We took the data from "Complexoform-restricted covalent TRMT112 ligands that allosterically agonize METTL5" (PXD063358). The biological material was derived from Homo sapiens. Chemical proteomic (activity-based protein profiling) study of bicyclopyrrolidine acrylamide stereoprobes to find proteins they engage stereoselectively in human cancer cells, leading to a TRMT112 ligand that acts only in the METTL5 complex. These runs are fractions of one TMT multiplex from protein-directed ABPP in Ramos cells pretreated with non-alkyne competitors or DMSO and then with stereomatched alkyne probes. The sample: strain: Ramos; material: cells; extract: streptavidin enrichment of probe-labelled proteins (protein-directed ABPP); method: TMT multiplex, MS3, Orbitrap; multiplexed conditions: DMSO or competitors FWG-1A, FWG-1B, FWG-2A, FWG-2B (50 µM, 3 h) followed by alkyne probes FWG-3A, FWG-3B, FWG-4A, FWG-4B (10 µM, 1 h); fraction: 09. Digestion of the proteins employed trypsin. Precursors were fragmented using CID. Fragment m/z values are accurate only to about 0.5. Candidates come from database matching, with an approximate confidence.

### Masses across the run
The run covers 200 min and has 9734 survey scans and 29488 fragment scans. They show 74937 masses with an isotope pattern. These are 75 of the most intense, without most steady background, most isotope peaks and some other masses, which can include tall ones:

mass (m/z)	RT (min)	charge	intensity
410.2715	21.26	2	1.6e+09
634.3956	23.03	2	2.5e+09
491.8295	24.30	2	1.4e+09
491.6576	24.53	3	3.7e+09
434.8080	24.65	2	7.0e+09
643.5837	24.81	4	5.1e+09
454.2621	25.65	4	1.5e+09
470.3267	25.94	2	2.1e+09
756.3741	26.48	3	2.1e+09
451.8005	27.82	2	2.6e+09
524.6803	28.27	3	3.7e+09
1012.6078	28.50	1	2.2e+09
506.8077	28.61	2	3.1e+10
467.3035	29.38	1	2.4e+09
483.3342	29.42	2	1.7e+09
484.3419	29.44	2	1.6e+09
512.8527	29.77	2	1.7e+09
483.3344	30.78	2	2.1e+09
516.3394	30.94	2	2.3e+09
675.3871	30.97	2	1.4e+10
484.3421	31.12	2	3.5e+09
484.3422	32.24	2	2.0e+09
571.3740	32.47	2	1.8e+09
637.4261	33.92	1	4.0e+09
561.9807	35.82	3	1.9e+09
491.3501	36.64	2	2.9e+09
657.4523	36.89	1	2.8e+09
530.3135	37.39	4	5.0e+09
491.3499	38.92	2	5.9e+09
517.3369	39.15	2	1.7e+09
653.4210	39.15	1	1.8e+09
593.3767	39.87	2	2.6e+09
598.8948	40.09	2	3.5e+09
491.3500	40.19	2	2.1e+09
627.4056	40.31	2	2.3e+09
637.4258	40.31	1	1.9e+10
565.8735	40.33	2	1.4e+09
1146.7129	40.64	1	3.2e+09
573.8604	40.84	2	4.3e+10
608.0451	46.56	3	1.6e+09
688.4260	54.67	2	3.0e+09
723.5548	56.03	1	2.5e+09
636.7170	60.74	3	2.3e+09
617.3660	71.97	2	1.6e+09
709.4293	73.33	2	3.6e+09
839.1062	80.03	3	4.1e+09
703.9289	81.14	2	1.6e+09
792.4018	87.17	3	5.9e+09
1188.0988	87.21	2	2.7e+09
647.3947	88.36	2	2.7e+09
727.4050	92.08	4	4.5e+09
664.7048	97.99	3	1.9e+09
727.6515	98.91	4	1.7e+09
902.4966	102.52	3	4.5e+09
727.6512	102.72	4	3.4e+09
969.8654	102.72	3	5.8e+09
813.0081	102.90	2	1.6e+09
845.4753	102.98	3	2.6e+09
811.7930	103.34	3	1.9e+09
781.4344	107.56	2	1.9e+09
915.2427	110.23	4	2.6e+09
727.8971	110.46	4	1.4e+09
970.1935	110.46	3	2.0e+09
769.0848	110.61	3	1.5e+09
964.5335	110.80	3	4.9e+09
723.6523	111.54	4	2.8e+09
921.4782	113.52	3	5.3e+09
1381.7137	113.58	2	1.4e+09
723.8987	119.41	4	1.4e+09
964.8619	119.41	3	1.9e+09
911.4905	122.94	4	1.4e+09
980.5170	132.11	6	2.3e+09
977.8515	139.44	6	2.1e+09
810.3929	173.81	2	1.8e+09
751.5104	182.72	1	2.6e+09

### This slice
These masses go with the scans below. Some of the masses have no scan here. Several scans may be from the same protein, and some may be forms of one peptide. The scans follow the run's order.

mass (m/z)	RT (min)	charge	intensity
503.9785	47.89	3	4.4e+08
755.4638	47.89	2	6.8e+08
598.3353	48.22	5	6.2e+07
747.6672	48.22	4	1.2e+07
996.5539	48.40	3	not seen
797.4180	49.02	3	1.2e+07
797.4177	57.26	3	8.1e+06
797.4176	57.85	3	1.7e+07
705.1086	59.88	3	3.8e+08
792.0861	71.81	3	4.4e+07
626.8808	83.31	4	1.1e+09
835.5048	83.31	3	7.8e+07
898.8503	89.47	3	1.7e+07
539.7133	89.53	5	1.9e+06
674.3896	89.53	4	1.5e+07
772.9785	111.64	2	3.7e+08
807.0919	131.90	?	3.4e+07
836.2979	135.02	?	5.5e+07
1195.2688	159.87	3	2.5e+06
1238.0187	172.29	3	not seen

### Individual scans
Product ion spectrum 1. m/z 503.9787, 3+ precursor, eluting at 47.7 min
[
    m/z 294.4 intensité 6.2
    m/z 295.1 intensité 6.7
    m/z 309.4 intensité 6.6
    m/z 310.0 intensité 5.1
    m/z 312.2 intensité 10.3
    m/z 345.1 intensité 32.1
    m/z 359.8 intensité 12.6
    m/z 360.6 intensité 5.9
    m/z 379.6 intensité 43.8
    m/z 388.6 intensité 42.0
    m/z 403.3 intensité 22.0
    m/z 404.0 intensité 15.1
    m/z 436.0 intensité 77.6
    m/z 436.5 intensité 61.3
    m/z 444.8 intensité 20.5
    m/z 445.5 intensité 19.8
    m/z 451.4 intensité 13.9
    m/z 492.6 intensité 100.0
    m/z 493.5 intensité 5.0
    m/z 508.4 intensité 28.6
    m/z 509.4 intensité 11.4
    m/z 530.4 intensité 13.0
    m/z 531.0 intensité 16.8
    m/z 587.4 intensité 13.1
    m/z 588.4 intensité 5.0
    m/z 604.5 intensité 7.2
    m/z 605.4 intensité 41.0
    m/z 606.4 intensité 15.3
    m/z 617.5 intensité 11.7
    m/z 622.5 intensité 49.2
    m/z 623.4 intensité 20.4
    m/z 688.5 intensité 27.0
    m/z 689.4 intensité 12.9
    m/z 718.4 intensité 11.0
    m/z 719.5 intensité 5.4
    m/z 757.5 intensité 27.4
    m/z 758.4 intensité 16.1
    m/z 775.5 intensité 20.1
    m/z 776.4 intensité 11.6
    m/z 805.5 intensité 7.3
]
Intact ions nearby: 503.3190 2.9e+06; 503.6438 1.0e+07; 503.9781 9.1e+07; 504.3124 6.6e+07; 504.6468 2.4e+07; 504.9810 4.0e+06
Fragment annotation: 451.4 -> y1 +K[TMTpro], 508.4 -> y2 +G, 622.5 -> y3 +N, 617.5 -> b3 +[TMTpro]-AQL, 309.4 -> b3^2, 688.5 -> b4 +A, 345.1 -> b4^2, 775.5 -> b5 +S, 388.6 -> b5^2, 444.8 -> b6^2 +L, 530.4 -> b8^2 +NG, 604.5 -> y3-H2O, 605.4 -> y3-NH3, 805.5 -> y5-NH3, 436.0 -> b6-H2O^2, 509.4 -> y2 13C, 606.4 -> y3-NH3 13C, 623.4 -> y3 13C, 689.4 -> b4 13C, 776.4 -> b5 13C
Candidate: [TMTpro]-AQLASLNGK[TMTpro]
Certainty: 0.99
Lower-ranked matches: none found

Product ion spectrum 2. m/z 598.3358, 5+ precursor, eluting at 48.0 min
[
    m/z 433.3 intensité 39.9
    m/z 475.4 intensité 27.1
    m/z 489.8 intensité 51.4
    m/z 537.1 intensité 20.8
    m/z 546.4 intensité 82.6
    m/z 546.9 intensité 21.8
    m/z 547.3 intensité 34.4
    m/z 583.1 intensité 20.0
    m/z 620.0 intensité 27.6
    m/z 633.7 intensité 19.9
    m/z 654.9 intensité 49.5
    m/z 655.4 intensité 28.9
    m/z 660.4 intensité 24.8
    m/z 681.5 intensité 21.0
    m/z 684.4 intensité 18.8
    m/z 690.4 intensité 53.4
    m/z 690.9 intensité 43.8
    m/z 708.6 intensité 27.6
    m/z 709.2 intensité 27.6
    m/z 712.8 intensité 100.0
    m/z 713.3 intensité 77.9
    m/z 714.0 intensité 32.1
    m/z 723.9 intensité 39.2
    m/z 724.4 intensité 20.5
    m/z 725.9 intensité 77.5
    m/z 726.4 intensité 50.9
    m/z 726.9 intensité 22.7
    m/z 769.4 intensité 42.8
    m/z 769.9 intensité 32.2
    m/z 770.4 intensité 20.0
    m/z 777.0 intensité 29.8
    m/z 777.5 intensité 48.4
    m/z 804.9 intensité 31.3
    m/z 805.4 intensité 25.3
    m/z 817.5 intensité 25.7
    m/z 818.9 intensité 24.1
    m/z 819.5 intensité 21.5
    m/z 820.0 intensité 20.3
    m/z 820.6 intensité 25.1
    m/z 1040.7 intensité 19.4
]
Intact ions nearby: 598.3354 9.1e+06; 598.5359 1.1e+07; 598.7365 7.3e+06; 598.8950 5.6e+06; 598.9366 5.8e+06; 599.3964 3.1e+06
Fragment annotation: 684.4 -> y8^2, 712.8 -> y9^2 +G, 769.4 -> y10^2 +I, 804.9 -> y11^2 +A, 537.1 -> y11^3, 708.6 -> y16^3, 433.3 -> b2^2 +[TMTpro]-K[TMTpro]Q, 489.8 -> b3^2 +L, 546.4 -> b4^2 +L, 654.9 -> b6^2 +C[Carbamidomethyl]G, 690.4 -> b7^2 +A, 725.9 -> b8^2 +A
Candidate: [TMTpro]-K[TMTpro]QLLC[Carbamidomethyl]GAAIGTHEDDK[TMTpro]YR
Certainty: 0.99
Lower-ranked matches: none found

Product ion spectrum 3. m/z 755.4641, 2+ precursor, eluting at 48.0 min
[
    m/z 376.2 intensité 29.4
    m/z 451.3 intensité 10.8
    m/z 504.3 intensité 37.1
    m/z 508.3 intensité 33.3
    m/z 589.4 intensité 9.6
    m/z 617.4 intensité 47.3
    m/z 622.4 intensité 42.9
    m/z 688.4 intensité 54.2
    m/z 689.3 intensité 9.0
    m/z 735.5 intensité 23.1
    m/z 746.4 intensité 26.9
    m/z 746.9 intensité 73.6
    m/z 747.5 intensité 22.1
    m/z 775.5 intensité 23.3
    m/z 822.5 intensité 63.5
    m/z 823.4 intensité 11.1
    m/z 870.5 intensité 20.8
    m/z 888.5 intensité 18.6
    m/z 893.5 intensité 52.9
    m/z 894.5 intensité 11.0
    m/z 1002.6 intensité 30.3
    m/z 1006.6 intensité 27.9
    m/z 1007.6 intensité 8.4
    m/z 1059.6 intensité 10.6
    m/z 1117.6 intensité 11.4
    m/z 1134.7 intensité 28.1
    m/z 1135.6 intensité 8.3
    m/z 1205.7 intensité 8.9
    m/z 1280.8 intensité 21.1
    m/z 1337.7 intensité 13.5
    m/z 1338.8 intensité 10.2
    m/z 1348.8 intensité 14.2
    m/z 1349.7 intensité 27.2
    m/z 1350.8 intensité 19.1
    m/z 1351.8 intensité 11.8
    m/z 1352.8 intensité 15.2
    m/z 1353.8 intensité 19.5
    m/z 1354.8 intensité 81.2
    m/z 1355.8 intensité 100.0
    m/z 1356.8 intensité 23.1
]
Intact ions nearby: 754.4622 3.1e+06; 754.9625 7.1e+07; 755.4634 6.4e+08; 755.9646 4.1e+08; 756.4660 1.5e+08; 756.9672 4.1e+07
The same neutral mass as scan 1, at another charge and at about the same time. Recurring here: scan 1's b3, b4, b5, y1, y2 and y3.
Fragment annotation: 451.3 -> y1 +K[TMTpro], 508.3 -> y2 +G, 622.4 -> y3 +N, 735.5 -> y4 +L, 822.5 -> y5 +S, 893.5 -> y6 +A, 1006.6 -> y7 +L, 1134.7 -> y8 +Q, 376.2 -> b1 +[TMTpro]-A, 504.3 -> b2 +Q, 617.4 -> b3 +L, 688.4 -> b4 +A, 775.5 -> b5 +S, 888.5 -> b6 +L, 1002.6 -> b7 +N, 1059.6 -> b8 +G, 1117.6 -> y8-NH3, 870.5 -> b6-H2O, 589.4 -> a3, 746.9 -> precursor-H2O^2, 689.3 -> b4 13C, 823.4 -> y5 13C, 894.5 -> y6 13C, 1007.6 -> y7 13C, 1135.6 -> y8 13C
Candidate: [TMTpro]-AQLASLNGK[TMTpro]
Certainty: 0.99
Lower-ranked matches: none found

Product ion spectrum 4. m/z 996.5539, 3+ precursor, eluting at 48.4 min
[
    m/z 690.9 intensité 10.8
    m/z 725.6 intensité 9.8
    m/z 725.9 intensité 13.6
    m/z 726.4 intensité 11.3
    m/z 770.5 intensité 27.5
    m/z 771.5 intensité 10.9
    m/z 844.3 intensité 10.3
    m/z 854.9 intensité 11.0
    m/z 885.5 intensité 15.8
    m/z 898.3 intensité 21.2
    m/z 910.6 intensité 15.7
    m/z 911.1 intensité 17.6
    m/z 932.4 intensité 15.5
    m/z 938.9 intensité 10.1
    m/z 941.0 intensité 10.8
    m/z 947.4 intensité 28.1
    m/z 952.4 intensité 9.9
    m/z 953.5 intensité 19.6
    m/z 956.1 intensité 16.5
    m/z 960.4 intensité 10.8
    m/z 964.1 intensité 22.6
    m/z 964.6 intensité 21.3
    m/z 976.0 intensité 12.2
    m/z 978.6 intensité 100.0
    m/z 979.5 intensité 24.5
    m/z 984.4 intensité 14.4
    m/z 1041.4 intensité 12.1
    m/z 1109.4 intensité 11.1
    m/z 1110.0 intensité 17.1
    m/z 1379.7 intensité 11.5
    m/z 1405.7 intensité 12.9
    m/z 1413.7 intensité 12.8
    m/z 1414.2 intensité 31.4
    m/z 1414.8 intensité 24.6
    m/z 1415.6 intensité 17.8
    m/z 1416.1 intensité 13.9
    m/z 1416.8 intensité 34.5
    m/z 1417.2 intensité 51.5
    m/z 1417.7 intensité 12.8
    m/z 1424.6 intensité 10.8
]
Fragment annotation: 770.5 -> y3 +K[TMTpro]YR, 885.5 -> y4 +D, 1424.6 -> y9, 978.6 -> b3 +[TMTpro]-K[TMTpro]QL, 1379.7 -> b7, 725.9 -> b8^2 +A, 1110.0 -> b15^2, 771.5 -> y3 13C, 979.5 -> b3 13C
Candidate: [TMTpro]-K[TMTpro]QLLC[Carbamidomethyl]GAAIGTHEDDK[TMTpro]YR
Certainty: 0.90
Lower-ranked matches: none found

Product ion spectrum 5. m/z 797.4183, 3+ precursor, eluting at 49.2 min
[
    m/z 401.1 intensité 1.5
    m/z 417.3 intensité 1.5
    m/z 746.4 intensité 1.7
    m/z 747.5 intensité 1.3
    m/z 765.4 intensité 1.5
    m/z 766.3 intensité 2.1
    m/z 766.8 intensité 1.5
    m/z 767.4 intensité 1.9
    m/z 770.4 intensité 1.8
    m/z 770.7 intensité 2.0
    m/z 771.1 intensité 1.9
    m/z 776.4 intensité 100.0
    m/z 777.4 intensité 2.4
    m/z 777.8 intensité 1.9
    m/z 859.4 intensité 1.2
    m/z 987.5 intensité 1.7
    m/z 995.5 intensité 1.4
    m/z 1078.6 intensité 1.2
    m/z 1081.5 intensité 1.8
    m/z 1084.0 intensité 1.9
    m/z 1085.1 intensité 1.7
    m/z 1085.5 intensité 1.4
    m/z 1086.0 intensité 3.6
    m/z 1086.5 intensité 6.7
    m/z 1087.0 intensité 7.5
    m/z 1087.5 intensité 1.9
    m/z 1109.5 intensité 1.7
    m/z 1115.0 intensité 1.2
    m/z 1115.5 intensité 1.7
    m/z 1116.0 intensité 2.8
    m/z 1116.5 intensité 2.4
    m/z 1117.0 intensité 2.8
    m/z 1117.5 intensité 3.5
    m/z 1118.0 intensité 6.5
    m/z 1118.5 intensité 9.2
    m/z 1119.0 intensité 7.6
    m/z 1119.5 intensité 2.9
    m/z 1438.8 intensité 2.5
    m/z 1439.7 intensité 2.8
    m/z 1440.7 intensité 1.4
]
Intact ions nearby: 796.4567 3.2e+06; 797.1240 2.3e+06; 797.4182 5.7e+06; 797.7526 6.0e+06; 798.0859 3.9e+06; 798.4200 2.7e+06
Fragment annotation: 766.3 -> y9^2, 987.5 -> b7, 1118.5 -> b8 +M
Candidate: [TMTpro]-NGGNVLQMM[Oxidation]YEK[TMTpro]PER
Certainty: 0.60
Lower-ranked matches: [TMTpro]-NGGNVLQM[Oxidation]MYEK[TMTpro]PER (prob. 0.30)

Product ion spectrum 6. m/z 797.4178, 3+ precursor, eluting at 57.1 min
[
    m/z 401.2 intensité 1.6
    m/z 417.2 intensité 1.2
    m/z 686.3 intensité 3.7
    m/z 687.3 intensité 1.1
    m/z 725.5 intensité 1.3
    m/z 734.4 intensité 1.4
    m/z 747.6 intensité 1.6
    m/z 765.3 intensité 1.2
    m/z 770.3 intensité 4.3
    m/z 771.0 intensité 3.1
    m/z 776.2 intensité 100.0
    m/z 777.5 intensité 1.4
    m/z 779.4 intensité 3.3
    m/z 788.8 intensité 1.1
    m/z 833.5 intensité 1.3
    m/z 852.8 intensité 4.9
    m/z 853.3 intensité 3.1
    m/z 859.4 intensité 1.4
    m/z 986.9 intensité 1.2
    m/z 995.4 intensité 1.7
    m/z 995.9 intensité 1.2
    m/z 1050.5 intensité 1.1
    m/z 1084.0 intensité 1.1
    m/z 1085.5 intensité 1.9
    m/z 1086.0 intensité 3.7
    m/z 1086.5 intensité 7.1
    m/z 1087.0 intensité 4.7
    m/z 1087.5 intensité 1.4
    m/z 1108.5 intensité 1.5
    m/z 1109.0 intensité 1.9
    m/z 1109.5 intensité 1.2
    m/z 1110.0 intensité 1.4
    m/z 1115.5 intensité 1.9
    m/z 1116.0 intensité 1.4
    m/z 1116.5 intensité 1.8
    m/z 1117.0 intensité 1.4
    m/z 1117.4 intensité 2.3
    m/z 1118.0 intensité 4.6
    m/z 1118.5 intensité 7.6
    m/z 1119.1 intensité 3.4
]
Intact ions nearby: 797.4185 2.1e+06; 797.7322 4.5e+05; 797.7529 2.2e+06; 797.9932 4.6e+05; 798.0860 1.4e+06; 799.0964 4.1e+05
Fragment annotation: 1118.5 -> b8, 779.4 -> b11^2 +M[Oxidation]YE, 770.3 -> b11-H2O^2
Candidate: [TMTpro]-NGGNVLQMM[Oxidation]YEK[TMTpro]PER
Certainty: 0.60
Lower-ranked matches: [TMTpro]-NGGNVLQM[Oxidation]MYEK[TMTpro]PER (prob. 0.30)

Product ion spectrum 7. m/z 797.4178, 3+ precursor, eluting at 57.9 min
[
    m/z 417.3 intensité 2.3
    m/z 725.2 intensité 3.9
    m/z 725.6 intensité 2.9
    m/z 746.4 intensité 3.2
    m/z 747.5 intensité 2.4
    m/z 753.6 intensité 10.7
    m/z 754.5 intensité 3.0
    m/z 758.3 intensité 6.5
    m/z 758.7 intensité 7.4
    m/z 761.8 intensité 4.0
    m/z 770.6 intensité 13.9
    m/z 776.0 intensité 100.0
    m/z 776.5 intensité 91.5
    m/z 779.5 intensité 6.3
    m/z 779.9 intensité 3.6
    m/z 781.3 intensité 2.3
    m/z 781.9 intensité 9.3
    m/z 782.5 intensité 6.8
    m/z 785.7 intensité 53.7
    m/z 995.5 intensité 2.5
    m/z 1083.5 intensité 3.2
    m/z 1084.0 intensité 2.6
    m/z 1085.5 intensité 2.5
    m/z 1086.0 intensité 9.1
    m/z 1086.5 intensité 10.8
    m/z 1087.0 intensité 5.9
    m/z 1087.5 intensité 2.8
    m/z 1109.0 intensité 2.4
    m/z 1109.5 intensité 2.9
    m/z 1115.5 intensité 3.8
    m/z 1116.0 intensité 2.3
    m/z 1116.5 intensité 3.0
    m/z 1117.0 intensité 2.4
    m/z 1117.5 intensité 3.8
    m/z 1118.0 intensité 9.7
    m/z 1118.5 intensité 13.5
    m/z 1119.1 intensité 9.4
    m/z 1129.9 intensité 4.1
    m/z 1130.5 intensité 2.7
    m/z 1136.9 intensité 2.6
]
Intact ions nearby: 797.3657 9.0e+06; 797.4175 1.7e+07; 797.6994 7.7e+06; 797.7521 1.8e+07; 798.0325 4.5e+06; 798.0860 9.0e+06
Fragment annotation: 417.3 -> y4^2, 746.4 -> b5, 1118.5 -> b8 +LQM, 779.5 -> b11^2 +M[Oxidation]YE, 995.5 -> b12^2 +K[TMTpro], 770.6 -> b11-H2O^2
Candidate: [TMTpro]-NGGNVLQMM[Oxidation]YEK[TMTpro]PER
Certainty: 0.55
Lower-ranked matches: [TMTpro]-NGGNVLQM[Oxidation]MYEK[TMTpro]PER (prob. 0.35)

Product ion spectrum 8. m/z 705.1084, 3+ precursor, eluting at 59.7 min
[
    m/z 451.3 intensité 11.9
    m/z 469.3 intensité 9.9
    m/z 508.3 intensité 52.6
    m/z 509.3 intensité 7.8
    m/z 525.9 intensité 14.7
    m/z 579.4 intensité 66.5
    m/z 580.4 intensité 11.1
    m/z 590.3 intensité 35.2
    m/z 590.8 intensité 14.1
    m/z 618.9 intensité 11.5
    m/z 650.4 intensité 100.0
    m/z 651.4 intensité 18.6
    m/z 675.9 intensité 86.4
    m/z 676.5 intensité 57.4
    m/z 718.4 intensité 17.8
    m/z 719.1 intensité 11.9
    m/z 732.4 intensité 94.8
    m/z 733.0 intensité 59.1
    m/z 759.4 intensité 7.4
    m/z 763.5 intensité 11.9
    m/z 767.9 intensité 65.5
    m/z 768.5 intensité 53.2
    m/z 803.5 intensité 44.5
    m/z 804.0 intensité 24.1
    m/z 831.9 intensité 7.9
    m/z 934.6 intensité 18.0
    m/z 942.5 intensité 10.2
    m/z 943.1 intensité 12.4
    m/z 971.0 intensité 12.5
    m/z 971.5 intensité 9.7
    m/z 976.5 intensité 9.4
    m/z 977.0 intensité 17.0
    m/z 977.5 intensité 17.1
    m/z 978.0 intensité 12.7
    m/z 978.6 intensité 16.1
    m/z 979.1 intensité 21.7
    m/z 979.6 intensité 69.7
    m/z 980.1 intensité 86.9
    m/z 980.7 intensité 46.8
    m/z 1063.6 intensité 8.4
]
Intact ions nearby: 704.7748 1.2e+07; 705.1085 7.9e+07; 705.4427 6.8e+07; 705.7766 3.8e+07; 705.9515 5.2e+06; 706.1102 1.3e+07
Fragment annotation: 451.3 -> y1 +K[TMTpro], 508.3 -> y2 +G, 579.4 -> y3 +A, 650.4 -> y4 +A, 763.5 -> y5 +I, 934.6 -> y7 +GN, 1063.6 -> y8 +E, 469.3 -> b3^2 +[TMTpro]-K[TMTpro]IS, 525.9 -> b4^2 +I, 590.3 -> b5^2 +E, 618.9 -> b6^2 +G, 675.9 -> b7^2 +N, 732.4 -> b8^2 +I, 767.9 -> b9^2 +A, 803.5 -> b10^2 +A, 831.9 -> b11^2 +G, 509.3 -> y2 13C, 580.4 -> y3 13C, 651.4 -> y4 13C
Candidate: [TMTpro]-K[TMTpro]ISIEGNIAAGK[TMTpro]
Certainty: 0.99
Lower-ranked matches: none found

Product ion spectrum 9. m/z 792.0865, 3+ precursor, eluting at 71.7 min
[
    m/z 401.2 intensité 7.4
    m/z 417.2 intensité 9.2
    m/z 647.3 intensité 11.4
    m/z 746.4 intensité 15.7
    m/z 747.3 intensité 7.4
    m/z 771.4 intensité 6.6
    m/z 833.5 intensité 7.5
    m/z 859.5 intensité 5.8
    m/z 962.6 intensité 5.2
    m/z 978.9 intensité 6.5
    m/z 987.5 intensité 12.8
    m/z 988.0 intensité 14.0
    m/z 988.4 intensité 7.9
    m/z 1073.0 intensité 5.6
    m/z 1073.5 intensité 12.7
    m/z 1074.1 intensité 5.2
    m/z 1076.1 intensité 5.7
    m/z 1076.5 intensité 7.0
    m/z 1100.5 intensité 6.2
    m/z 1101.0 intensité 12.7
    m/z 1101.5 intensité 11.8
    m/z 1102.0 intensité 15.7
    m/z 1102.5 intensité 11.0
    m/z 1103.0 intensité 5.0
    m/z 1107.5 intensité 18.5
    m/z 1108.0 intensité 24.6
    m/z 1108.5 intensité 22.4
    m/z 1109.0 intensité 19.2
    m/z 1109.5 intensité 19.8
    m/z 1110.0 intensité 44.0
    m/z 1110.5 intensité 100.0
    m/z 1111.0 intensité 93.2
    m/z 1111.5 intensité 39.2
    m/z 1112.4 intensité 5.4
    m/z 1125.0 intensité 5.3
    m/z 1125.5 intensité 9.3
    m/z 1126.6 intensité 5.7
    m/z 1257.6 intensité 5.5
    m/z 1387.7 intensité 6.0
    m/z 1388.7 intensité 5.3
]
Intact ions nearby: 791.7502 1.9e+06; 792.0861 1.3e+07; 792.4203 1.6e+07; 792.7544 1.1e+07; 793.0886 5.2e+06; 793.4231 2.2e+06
Fragment annotation: 401.2 -> y3 +PER, 833.5 -> y4 +K[TMTpro], 417.2 -> y4^2, 962.6 -> y5 +E, 1125.5 -> y6 +Y, 1387.7 -> y8 +MM, 647.3 -> b4, 746.4 -> b5 +V, 859.5 -> b6 +L, 771.4 -> b11^2, 988.0 -> b12^2 +K[TMTpro], 1101.0 -> b14^2 +PE, 1107.5 -> y6-H2O, 1108.5 -> y6-NH3, 1101.5 -> b8-NH3, 747.3 -> b5 13C, 1126.6 -> y6 13C, 1388.7 -> y8 13C
Candidate: [TMTpro]-NGGNVLQMMYEK[TMTpro]PER
Certainty: 0.99
Lower-ranked matches: none found

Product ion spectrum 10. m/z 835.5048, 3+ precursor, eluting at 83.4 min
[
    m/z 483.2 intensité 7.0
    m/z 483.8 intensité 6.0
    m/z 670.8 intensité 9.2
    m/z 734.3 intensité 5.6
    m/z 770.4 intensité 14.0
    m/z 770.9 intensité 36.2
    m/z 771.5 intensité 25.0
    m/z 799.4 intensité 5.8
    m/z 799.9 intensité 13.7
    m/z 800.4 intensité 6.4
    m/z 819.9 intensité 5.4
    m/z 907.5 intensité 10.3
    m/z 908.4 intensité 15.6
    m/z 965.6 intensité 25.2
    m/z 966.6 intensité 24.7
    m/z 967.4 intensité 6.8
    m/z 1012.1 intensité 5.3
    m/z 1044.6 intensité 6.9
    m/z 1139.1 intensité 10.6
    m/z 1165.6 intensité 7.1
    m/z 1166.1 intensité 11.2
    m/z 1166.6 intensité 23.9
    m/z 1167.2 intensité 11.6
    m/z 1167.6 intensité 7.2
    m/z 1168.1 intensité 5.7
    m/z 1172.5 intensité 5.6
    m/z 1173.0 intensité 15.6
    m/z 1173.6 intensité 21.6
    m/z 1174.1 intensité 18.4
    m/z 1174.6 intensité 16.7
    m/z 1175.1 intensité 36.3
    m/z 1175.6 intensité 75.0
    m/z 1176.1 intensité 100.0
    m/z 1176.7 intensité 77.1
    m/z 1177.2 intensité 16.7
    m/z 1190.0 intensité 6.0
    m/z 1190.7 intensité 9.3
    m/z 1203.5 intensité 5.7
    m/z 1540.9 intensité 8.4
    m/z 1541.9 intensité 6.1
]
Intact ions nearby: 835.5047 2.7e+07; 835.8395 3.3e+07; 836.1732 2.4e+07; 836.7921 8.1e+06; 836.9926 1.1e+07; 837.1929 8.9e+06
Fragment annotation: 907.5 -> y7, 670.8 -> y8^2 +K[TMTpro], 770.9 -> y10^2 +AE, 965.6 -> b3 +[TMTpro]-LK[TMTpro]D, 483.2 -> b3^2, 799.9 -> b6^2 +AEK[TMTpro], 1166.1 -> b12^2
Candidate: [TMTpro]-LK[TMTpro]DAEK[TMTpro]PVLFFER
Certainty: 0.90
Lower-ranked matches: none found

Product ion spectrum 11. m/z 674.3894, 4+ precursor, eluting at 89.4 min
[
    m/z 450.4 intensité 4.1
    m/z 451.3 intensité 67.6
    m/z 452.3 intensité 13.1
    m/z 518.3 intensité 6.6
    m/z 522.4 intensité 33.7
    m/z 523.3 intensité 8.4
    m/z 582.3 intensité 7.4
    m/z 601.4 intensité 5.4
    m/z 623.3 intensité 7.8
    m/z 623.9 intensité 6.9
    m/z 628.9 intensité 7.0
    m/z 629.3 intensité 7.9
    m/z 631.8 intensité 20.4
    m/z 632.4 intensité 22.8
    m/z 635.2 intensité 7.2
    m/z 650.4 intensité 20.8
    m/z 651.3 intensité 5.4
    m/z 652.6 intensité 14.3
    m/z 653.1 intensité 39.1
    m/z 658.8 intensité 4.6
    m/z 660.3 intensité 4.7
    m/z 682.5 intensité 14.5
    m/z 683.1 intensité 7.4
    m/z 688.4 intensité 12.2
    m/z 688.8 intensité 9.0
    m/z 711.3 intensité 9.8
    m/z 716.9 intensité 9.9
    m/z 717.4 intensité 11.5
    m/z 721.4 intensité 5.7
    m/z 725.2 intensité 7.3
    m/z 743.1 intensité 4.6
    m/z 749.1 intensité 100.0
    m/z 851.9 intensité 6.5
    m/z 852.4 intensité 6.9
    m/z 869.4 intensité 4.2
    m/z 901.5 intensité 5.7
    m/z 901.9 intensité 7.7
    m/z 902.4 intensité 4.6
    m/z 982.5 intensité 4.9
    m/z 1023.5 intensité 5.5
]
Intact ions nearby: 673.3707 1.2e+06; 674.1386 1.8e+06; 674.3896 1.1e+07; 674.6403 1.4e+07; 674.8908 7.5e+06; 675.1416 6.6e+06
Fragment annotation: 451.3 -> y1 +K[TMTpro], 522.4 -> y2 +A, 650.4 -> y3 +Q, 721.4 -> y4 +A, 660.3 -> y11^2, 711.3 -> b3 +DK[TMTpro]Y, 518.3 -> b6^2 +PNL, 688.4 -> b9^2 +QVI, 851.9 -> b13^2, 901.5 -> b14^2 +V, 631.8 -> y10^2 or b8^2, 716.9 -> b10^2 or y12^2, 452.3 -> y1 13C, 523.3 -> y2 13C, 651.3 -> y3 13C
Candidate: DK[TMTpro]YPNLQVIGGNVVTAAQAK[TMTpro]
Certainty: 0.99
Lower-ranked matches: none found

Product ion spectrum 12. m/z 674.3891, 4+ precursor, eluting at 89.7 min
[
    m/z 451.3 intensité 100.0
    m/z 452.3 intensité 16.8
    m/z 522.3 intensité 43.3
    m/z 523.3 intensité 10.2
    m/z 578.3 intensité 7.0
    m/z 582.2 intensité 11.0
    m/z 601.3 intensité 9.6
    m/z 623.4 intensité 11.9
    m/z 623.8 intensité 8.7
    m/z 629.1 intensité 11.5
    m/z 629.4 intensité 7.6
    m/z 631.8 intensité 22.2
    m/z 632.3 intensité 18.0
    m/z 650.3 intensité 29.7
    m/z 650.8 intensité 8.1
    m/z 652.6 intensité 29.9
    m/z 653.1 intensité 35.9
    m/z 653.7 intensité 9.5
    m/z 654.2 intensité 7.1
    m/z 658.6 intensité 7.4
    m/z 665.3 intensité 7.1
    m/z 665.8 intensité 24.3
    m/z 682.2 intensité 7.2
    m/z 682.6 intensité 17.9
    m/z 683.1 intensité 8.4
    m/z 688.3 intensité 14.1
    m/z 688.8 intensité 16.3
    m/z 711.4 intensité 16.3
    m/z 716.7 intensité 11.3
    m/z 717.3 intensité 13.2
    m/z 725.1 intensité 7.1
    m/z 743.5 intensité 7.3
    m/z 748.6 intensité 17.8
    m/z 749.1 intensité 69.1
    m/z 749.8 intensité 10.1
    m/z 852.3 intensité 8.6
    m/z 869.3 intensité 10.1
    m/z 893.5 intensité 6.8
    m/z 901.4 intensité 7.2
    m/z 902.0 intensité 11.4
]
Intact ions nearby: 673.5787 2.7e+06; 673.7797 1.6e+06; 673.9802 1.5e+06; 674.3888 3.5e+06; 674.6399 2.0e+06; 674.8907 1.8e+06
The same precursor as scan 11 and at about the same time. Shared peaks include scan 11's b3, b9^2, b14^2, y1, y2 and y3.
Fragment annotation: 451.3 -> y1 +K[TMTpro], 522.3 -> y2 +A, 650.3 -> y3 +Q, 893.5 -> y6 +TAA, 711.4 -> b3 +DK[TMTpro]Y, 688.3 -> b9^2, 902.0 -> b14^2, 631.8 -> y10^2 or b8^2, 716.7 -> y12^2 or b10^2, 452.3 -> y1 13C, 523.3 -> y2 13C
Candidate: DK[TMTpro]YPNLQVIGGNVVTAAQAK[TMTpro]
Certainty: 0.99
Lower-ranked matches: none found

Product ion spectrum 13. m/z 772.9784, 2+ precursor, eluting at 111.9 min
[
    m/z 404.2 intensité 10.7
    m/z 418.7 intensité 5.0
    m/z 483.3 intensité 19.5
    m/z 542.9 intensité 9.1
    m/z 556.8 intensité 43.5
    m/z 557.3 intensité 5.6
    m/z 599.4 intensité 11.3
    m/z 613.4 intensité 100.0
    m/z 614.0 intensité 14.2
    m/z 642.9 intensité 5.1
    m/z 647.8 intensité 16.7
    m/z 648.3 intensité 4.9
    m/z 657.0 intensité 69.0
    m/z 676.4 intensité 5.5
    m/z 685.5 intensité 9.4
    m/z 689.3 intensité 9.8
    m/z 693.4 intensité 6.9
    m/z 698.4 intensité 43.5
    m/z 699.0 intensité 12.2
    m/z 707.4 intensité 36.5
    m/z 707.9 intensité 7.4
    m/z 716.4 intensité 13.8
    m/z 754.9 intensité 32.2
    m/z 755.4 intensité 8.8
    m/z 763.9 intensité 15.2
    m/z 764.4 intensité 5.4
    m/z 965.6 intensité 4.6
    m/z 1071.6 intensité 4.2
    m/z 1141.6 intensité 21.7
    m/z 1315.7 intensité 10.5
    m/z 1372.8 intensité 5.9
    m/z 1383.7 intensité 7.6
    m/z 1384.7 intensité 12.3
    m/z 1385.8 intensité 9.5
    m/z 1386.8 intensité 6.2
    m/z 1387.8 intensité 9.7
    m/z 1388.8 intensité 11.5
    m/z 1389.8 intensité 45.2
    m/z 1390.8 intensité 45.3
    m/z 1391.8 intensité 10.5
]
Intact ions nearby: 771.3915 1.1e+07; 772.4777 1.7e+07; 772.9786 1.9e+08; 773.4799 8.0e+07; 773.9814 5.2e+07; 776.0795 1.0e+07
Fragment annotation: 1141.6 -> y7, 404.2 -> b1 +[TMTpro]-V, 965.6 -> b3 +K[TMTpro]E, 556.8 -> b4^2 +F, 613.4 -> b5^2 +L, 657.0 -> b6^2 +S, 707.4 -> b7^2 +T, 763.9 -> precursor-H2O^2
Candidate: [TMTpro]-VK[TMTpro]EFLSTL
Certainty: 0.99
Lower-ranked matches: none found

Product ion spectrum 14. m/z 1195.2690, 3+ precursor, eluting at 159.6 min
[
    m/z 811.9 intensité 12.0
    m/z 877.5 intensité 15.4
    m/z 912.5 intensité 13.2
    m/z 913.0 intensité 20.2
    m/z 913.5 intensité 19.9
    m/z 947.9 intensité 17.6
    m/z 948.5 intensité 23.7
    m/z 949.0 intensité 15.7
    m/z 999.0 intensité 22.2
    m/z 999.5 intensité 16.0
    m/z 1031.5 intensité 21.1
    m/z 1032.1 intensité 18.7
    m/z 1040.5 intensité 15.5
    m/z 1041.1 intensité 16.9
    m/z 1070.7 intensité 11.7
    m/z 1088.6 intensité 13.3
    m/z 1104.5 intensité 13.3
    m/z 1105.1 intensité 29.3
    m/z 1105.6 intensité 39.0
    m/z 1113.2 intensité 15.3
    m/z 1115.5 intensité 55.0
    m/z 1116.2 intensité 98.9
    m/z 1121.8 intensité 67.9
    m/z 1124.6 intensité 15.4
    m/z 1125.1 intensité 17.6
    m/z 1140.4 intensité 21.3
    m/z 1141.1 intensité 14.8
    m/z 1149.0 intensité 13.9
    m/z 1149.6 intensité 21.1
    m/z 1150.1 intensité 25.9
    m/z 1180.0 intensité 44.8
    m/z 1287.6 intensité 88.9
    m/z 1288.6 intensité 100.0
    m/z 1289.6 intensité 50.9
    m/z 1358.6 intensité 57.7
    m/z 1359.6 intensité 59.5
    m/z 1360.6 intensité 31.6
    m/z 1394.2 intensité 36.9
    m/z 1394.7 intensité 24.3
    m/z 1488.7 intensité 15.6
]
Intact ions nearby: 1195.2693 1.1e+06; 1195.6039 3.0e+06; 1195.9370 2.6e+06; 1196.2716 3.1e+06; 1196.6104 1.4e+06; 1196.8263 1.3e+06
Fragment annotation: 1287.6 -> y11, 1358.6 -> y12 +A, 1088.6 -> b9, 913.0 -> b16^2, 948.5 -> b17^2 +A, 999.0 -> b18^2 +T, 1149.6 -> b21^2 +TEA, 1070.7 -> b9-H2O, 1104.5 -> b20-H2O^2, 1359.6 -> y12 13C
Candidate: [TMTpro]-ALALGASTVM[Oxidation]M[Oxidation]GSLLAATTEAPGEYFFSDGIR
Certainty: 0.60
Lower-ranked matches: none found

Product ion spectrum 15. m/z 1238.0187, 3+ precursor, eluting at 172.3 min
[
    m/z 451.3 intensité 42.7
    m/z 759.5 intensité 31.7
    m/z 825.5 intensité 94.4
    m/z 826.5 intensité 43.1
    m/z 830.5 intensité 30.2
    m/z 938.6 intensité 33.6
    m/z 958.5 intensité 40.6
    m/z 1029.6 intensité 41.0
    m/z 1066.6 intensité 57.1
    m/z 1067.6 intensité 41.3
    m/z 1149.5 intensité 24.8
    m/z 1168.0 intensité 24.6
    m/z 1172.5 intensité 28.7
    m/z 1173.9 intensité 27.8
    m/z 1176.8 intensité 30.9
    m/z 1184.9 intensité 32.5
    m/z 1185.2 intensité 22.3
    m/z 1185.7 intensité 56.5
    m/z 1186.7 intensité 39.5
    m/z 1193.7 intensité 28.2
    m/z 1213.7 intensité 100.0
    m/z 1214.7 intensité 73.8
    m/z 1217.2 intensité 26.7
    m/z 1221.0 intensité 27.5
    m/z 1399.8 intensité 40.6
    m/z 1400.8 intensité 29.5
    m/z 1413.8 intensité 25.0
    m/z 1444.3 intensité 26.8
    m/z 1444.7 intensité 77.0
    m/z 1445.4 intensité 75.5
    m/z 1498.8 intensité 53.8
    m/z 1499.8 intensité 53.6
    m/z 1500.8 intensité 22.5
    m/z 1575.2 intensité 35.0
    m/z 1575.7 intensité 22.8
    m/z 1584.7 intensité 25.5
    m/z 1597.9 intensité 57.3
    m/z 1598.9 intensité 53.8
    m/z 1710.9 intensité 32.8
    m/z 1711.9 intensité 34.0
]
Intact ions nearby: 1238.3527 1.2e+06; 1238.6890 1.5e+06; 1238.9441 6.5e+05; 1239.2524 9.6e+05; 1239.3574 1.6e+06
Fragment annotation: 451.3 -> y1 +K[TMTpro], 825.5 -> y4 +NM[Oxidation]I, 938.6 -> y5 +I, 1066.6 -> y6 +Q, 1213.7 -> y7 +F, 1413.8 -> y9 +SI, 1584.7 -> y11 +GN, 759.5 -> b4, 830.5 -> b5 +A, 958.5 -> b6 +Q, 1029.6 -> b7 +A, 1185.7 -> b9 +GV, 1399.8 -> b11 +DV, 1498.8 -> b12 +V, 1597.9 -> b13 +V, 1710.9 -> b14 +L, 1193.7 -> b21^2, 1444.7 -> b25^2, 1575.2 -> b27^2 +NM[Oxidation], 1184.9 -> b21-H2O^2, 826.5 -> y4 13C, 1067.6 -> y6 13C, 1186.7 -> b9 13C, 1214.7 -> y7 13C, 1400.8 -> b11 13C, 1499.8 -> b12 13C, 1598.9 -> b13 13C, 1711.9 -> b14 13C
Candidate: [TMTpro]-LDLLAQAGVDVVVLDSSQGNSIFQINM[Oxidation]IK[TMTpro]
Certainty: 0.99
Lower-ranked matches: none found

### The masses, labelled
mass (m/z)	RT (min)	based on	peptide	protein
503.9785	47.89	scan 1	[TMTpro]-AQLASLNGK[TMTpro]	DCK
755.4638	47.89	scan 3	[TMTpro]-AQLASLNGK[TMTpro]	DCK
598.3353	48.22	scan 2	[TMTpro]-K[TMTpro]QLLC[Carbamidomethyl]GAAIGTHEDDK[TMTpro]YR	IMPDH2
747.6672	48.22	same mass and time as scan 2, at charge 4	[TMTpro]-K[TMTpro]QLLC[Carbamidomethyl]GAAIGTHEDDK[TMTpro]YR	IMPDH2
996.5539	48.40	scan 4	[TMTpro]-K[TMTpro]QLLC[Carbamidomethyl]GAAIGTHEDDK[TMTpro]YR	IMPDH2
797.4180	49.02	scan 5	[TMTpro]-NGGNVLQMM[Oxidation]YEK[TMTpro]PER (site uncertain)	DCK
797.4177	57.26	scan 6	[TMTpro]-NGGNVLQMM[Oxidation]YEK[TMTpro]PER (site uncertain)	DCK
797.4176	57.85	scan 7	[TMTpro]-NGGNVLQMM[Oxidation]YEK[TMTpro]PER (site uncertain)	DCK
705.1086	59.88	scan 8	[TMTpro]-K[TMTpro]ISIEGNIAAGK[TMTpro]	DCK
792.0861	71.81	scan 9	[TMTpro]-NGGNVLQMMYEK[TMTpro]PER	DCK
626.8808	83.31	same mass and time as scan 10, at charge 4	[TMTpro]-LK[TMTpro]DAEK[TMTpro]PVLFFER	DCK
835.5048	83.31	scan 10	[TMTpro]-LK[TMTpro]DAEK[TMTpro]PVLFFER	DCK
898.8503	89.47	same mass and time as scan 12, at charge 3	DK[TMTpro]YPNLQVIGGNVVTAAQAK[TMTpro]	IMPDH2
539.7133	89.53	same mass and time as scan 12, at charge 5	DK[TMTpro]YPNLQVIGGNVVTAAQAK[TMTpro]	IMPDH2
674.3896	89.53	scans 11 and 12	DK[TMTpro]YPNLQVIGGNVVTAAQAK[TMTpro]	IMPDH2
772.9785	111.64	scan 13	[TMTpro]-VK[TMTpro]EFLSTL	DCK
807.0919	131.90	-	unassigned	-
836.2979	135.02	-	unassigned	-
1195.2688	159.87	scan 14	[TMTpro]-ALALGASTVM[Oxidation]M[Oxidation]GSLLAATTEAPGEYFFSDGIR (uncertain)	IMPDH2, if the peptide is right
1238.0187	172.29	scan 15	[TMTpro]-LDLLAQAGVDVVVLDSSQGNSIFQINM[Oxidation]IK[TMTpro]	IMPDH2

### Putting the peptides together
- Scans 1, 3, 5, 6, 7, 8, 9, 10 and 13: 5 peptides of Deoxycytidine kinase (DCK, P27707). These scans cover residues 23-34, 77-91, 107-128 and 253-260 of its 260 residues.
- Scans 2, 4, 11, 12 and 15: 3 peptides of Inosine-5'-monophosphate dehydrogenase 2 (IMPDH2, P12268). These scans cover residues 242-288 and 292-311 of its 514 residues. Scan 14 may belong here too.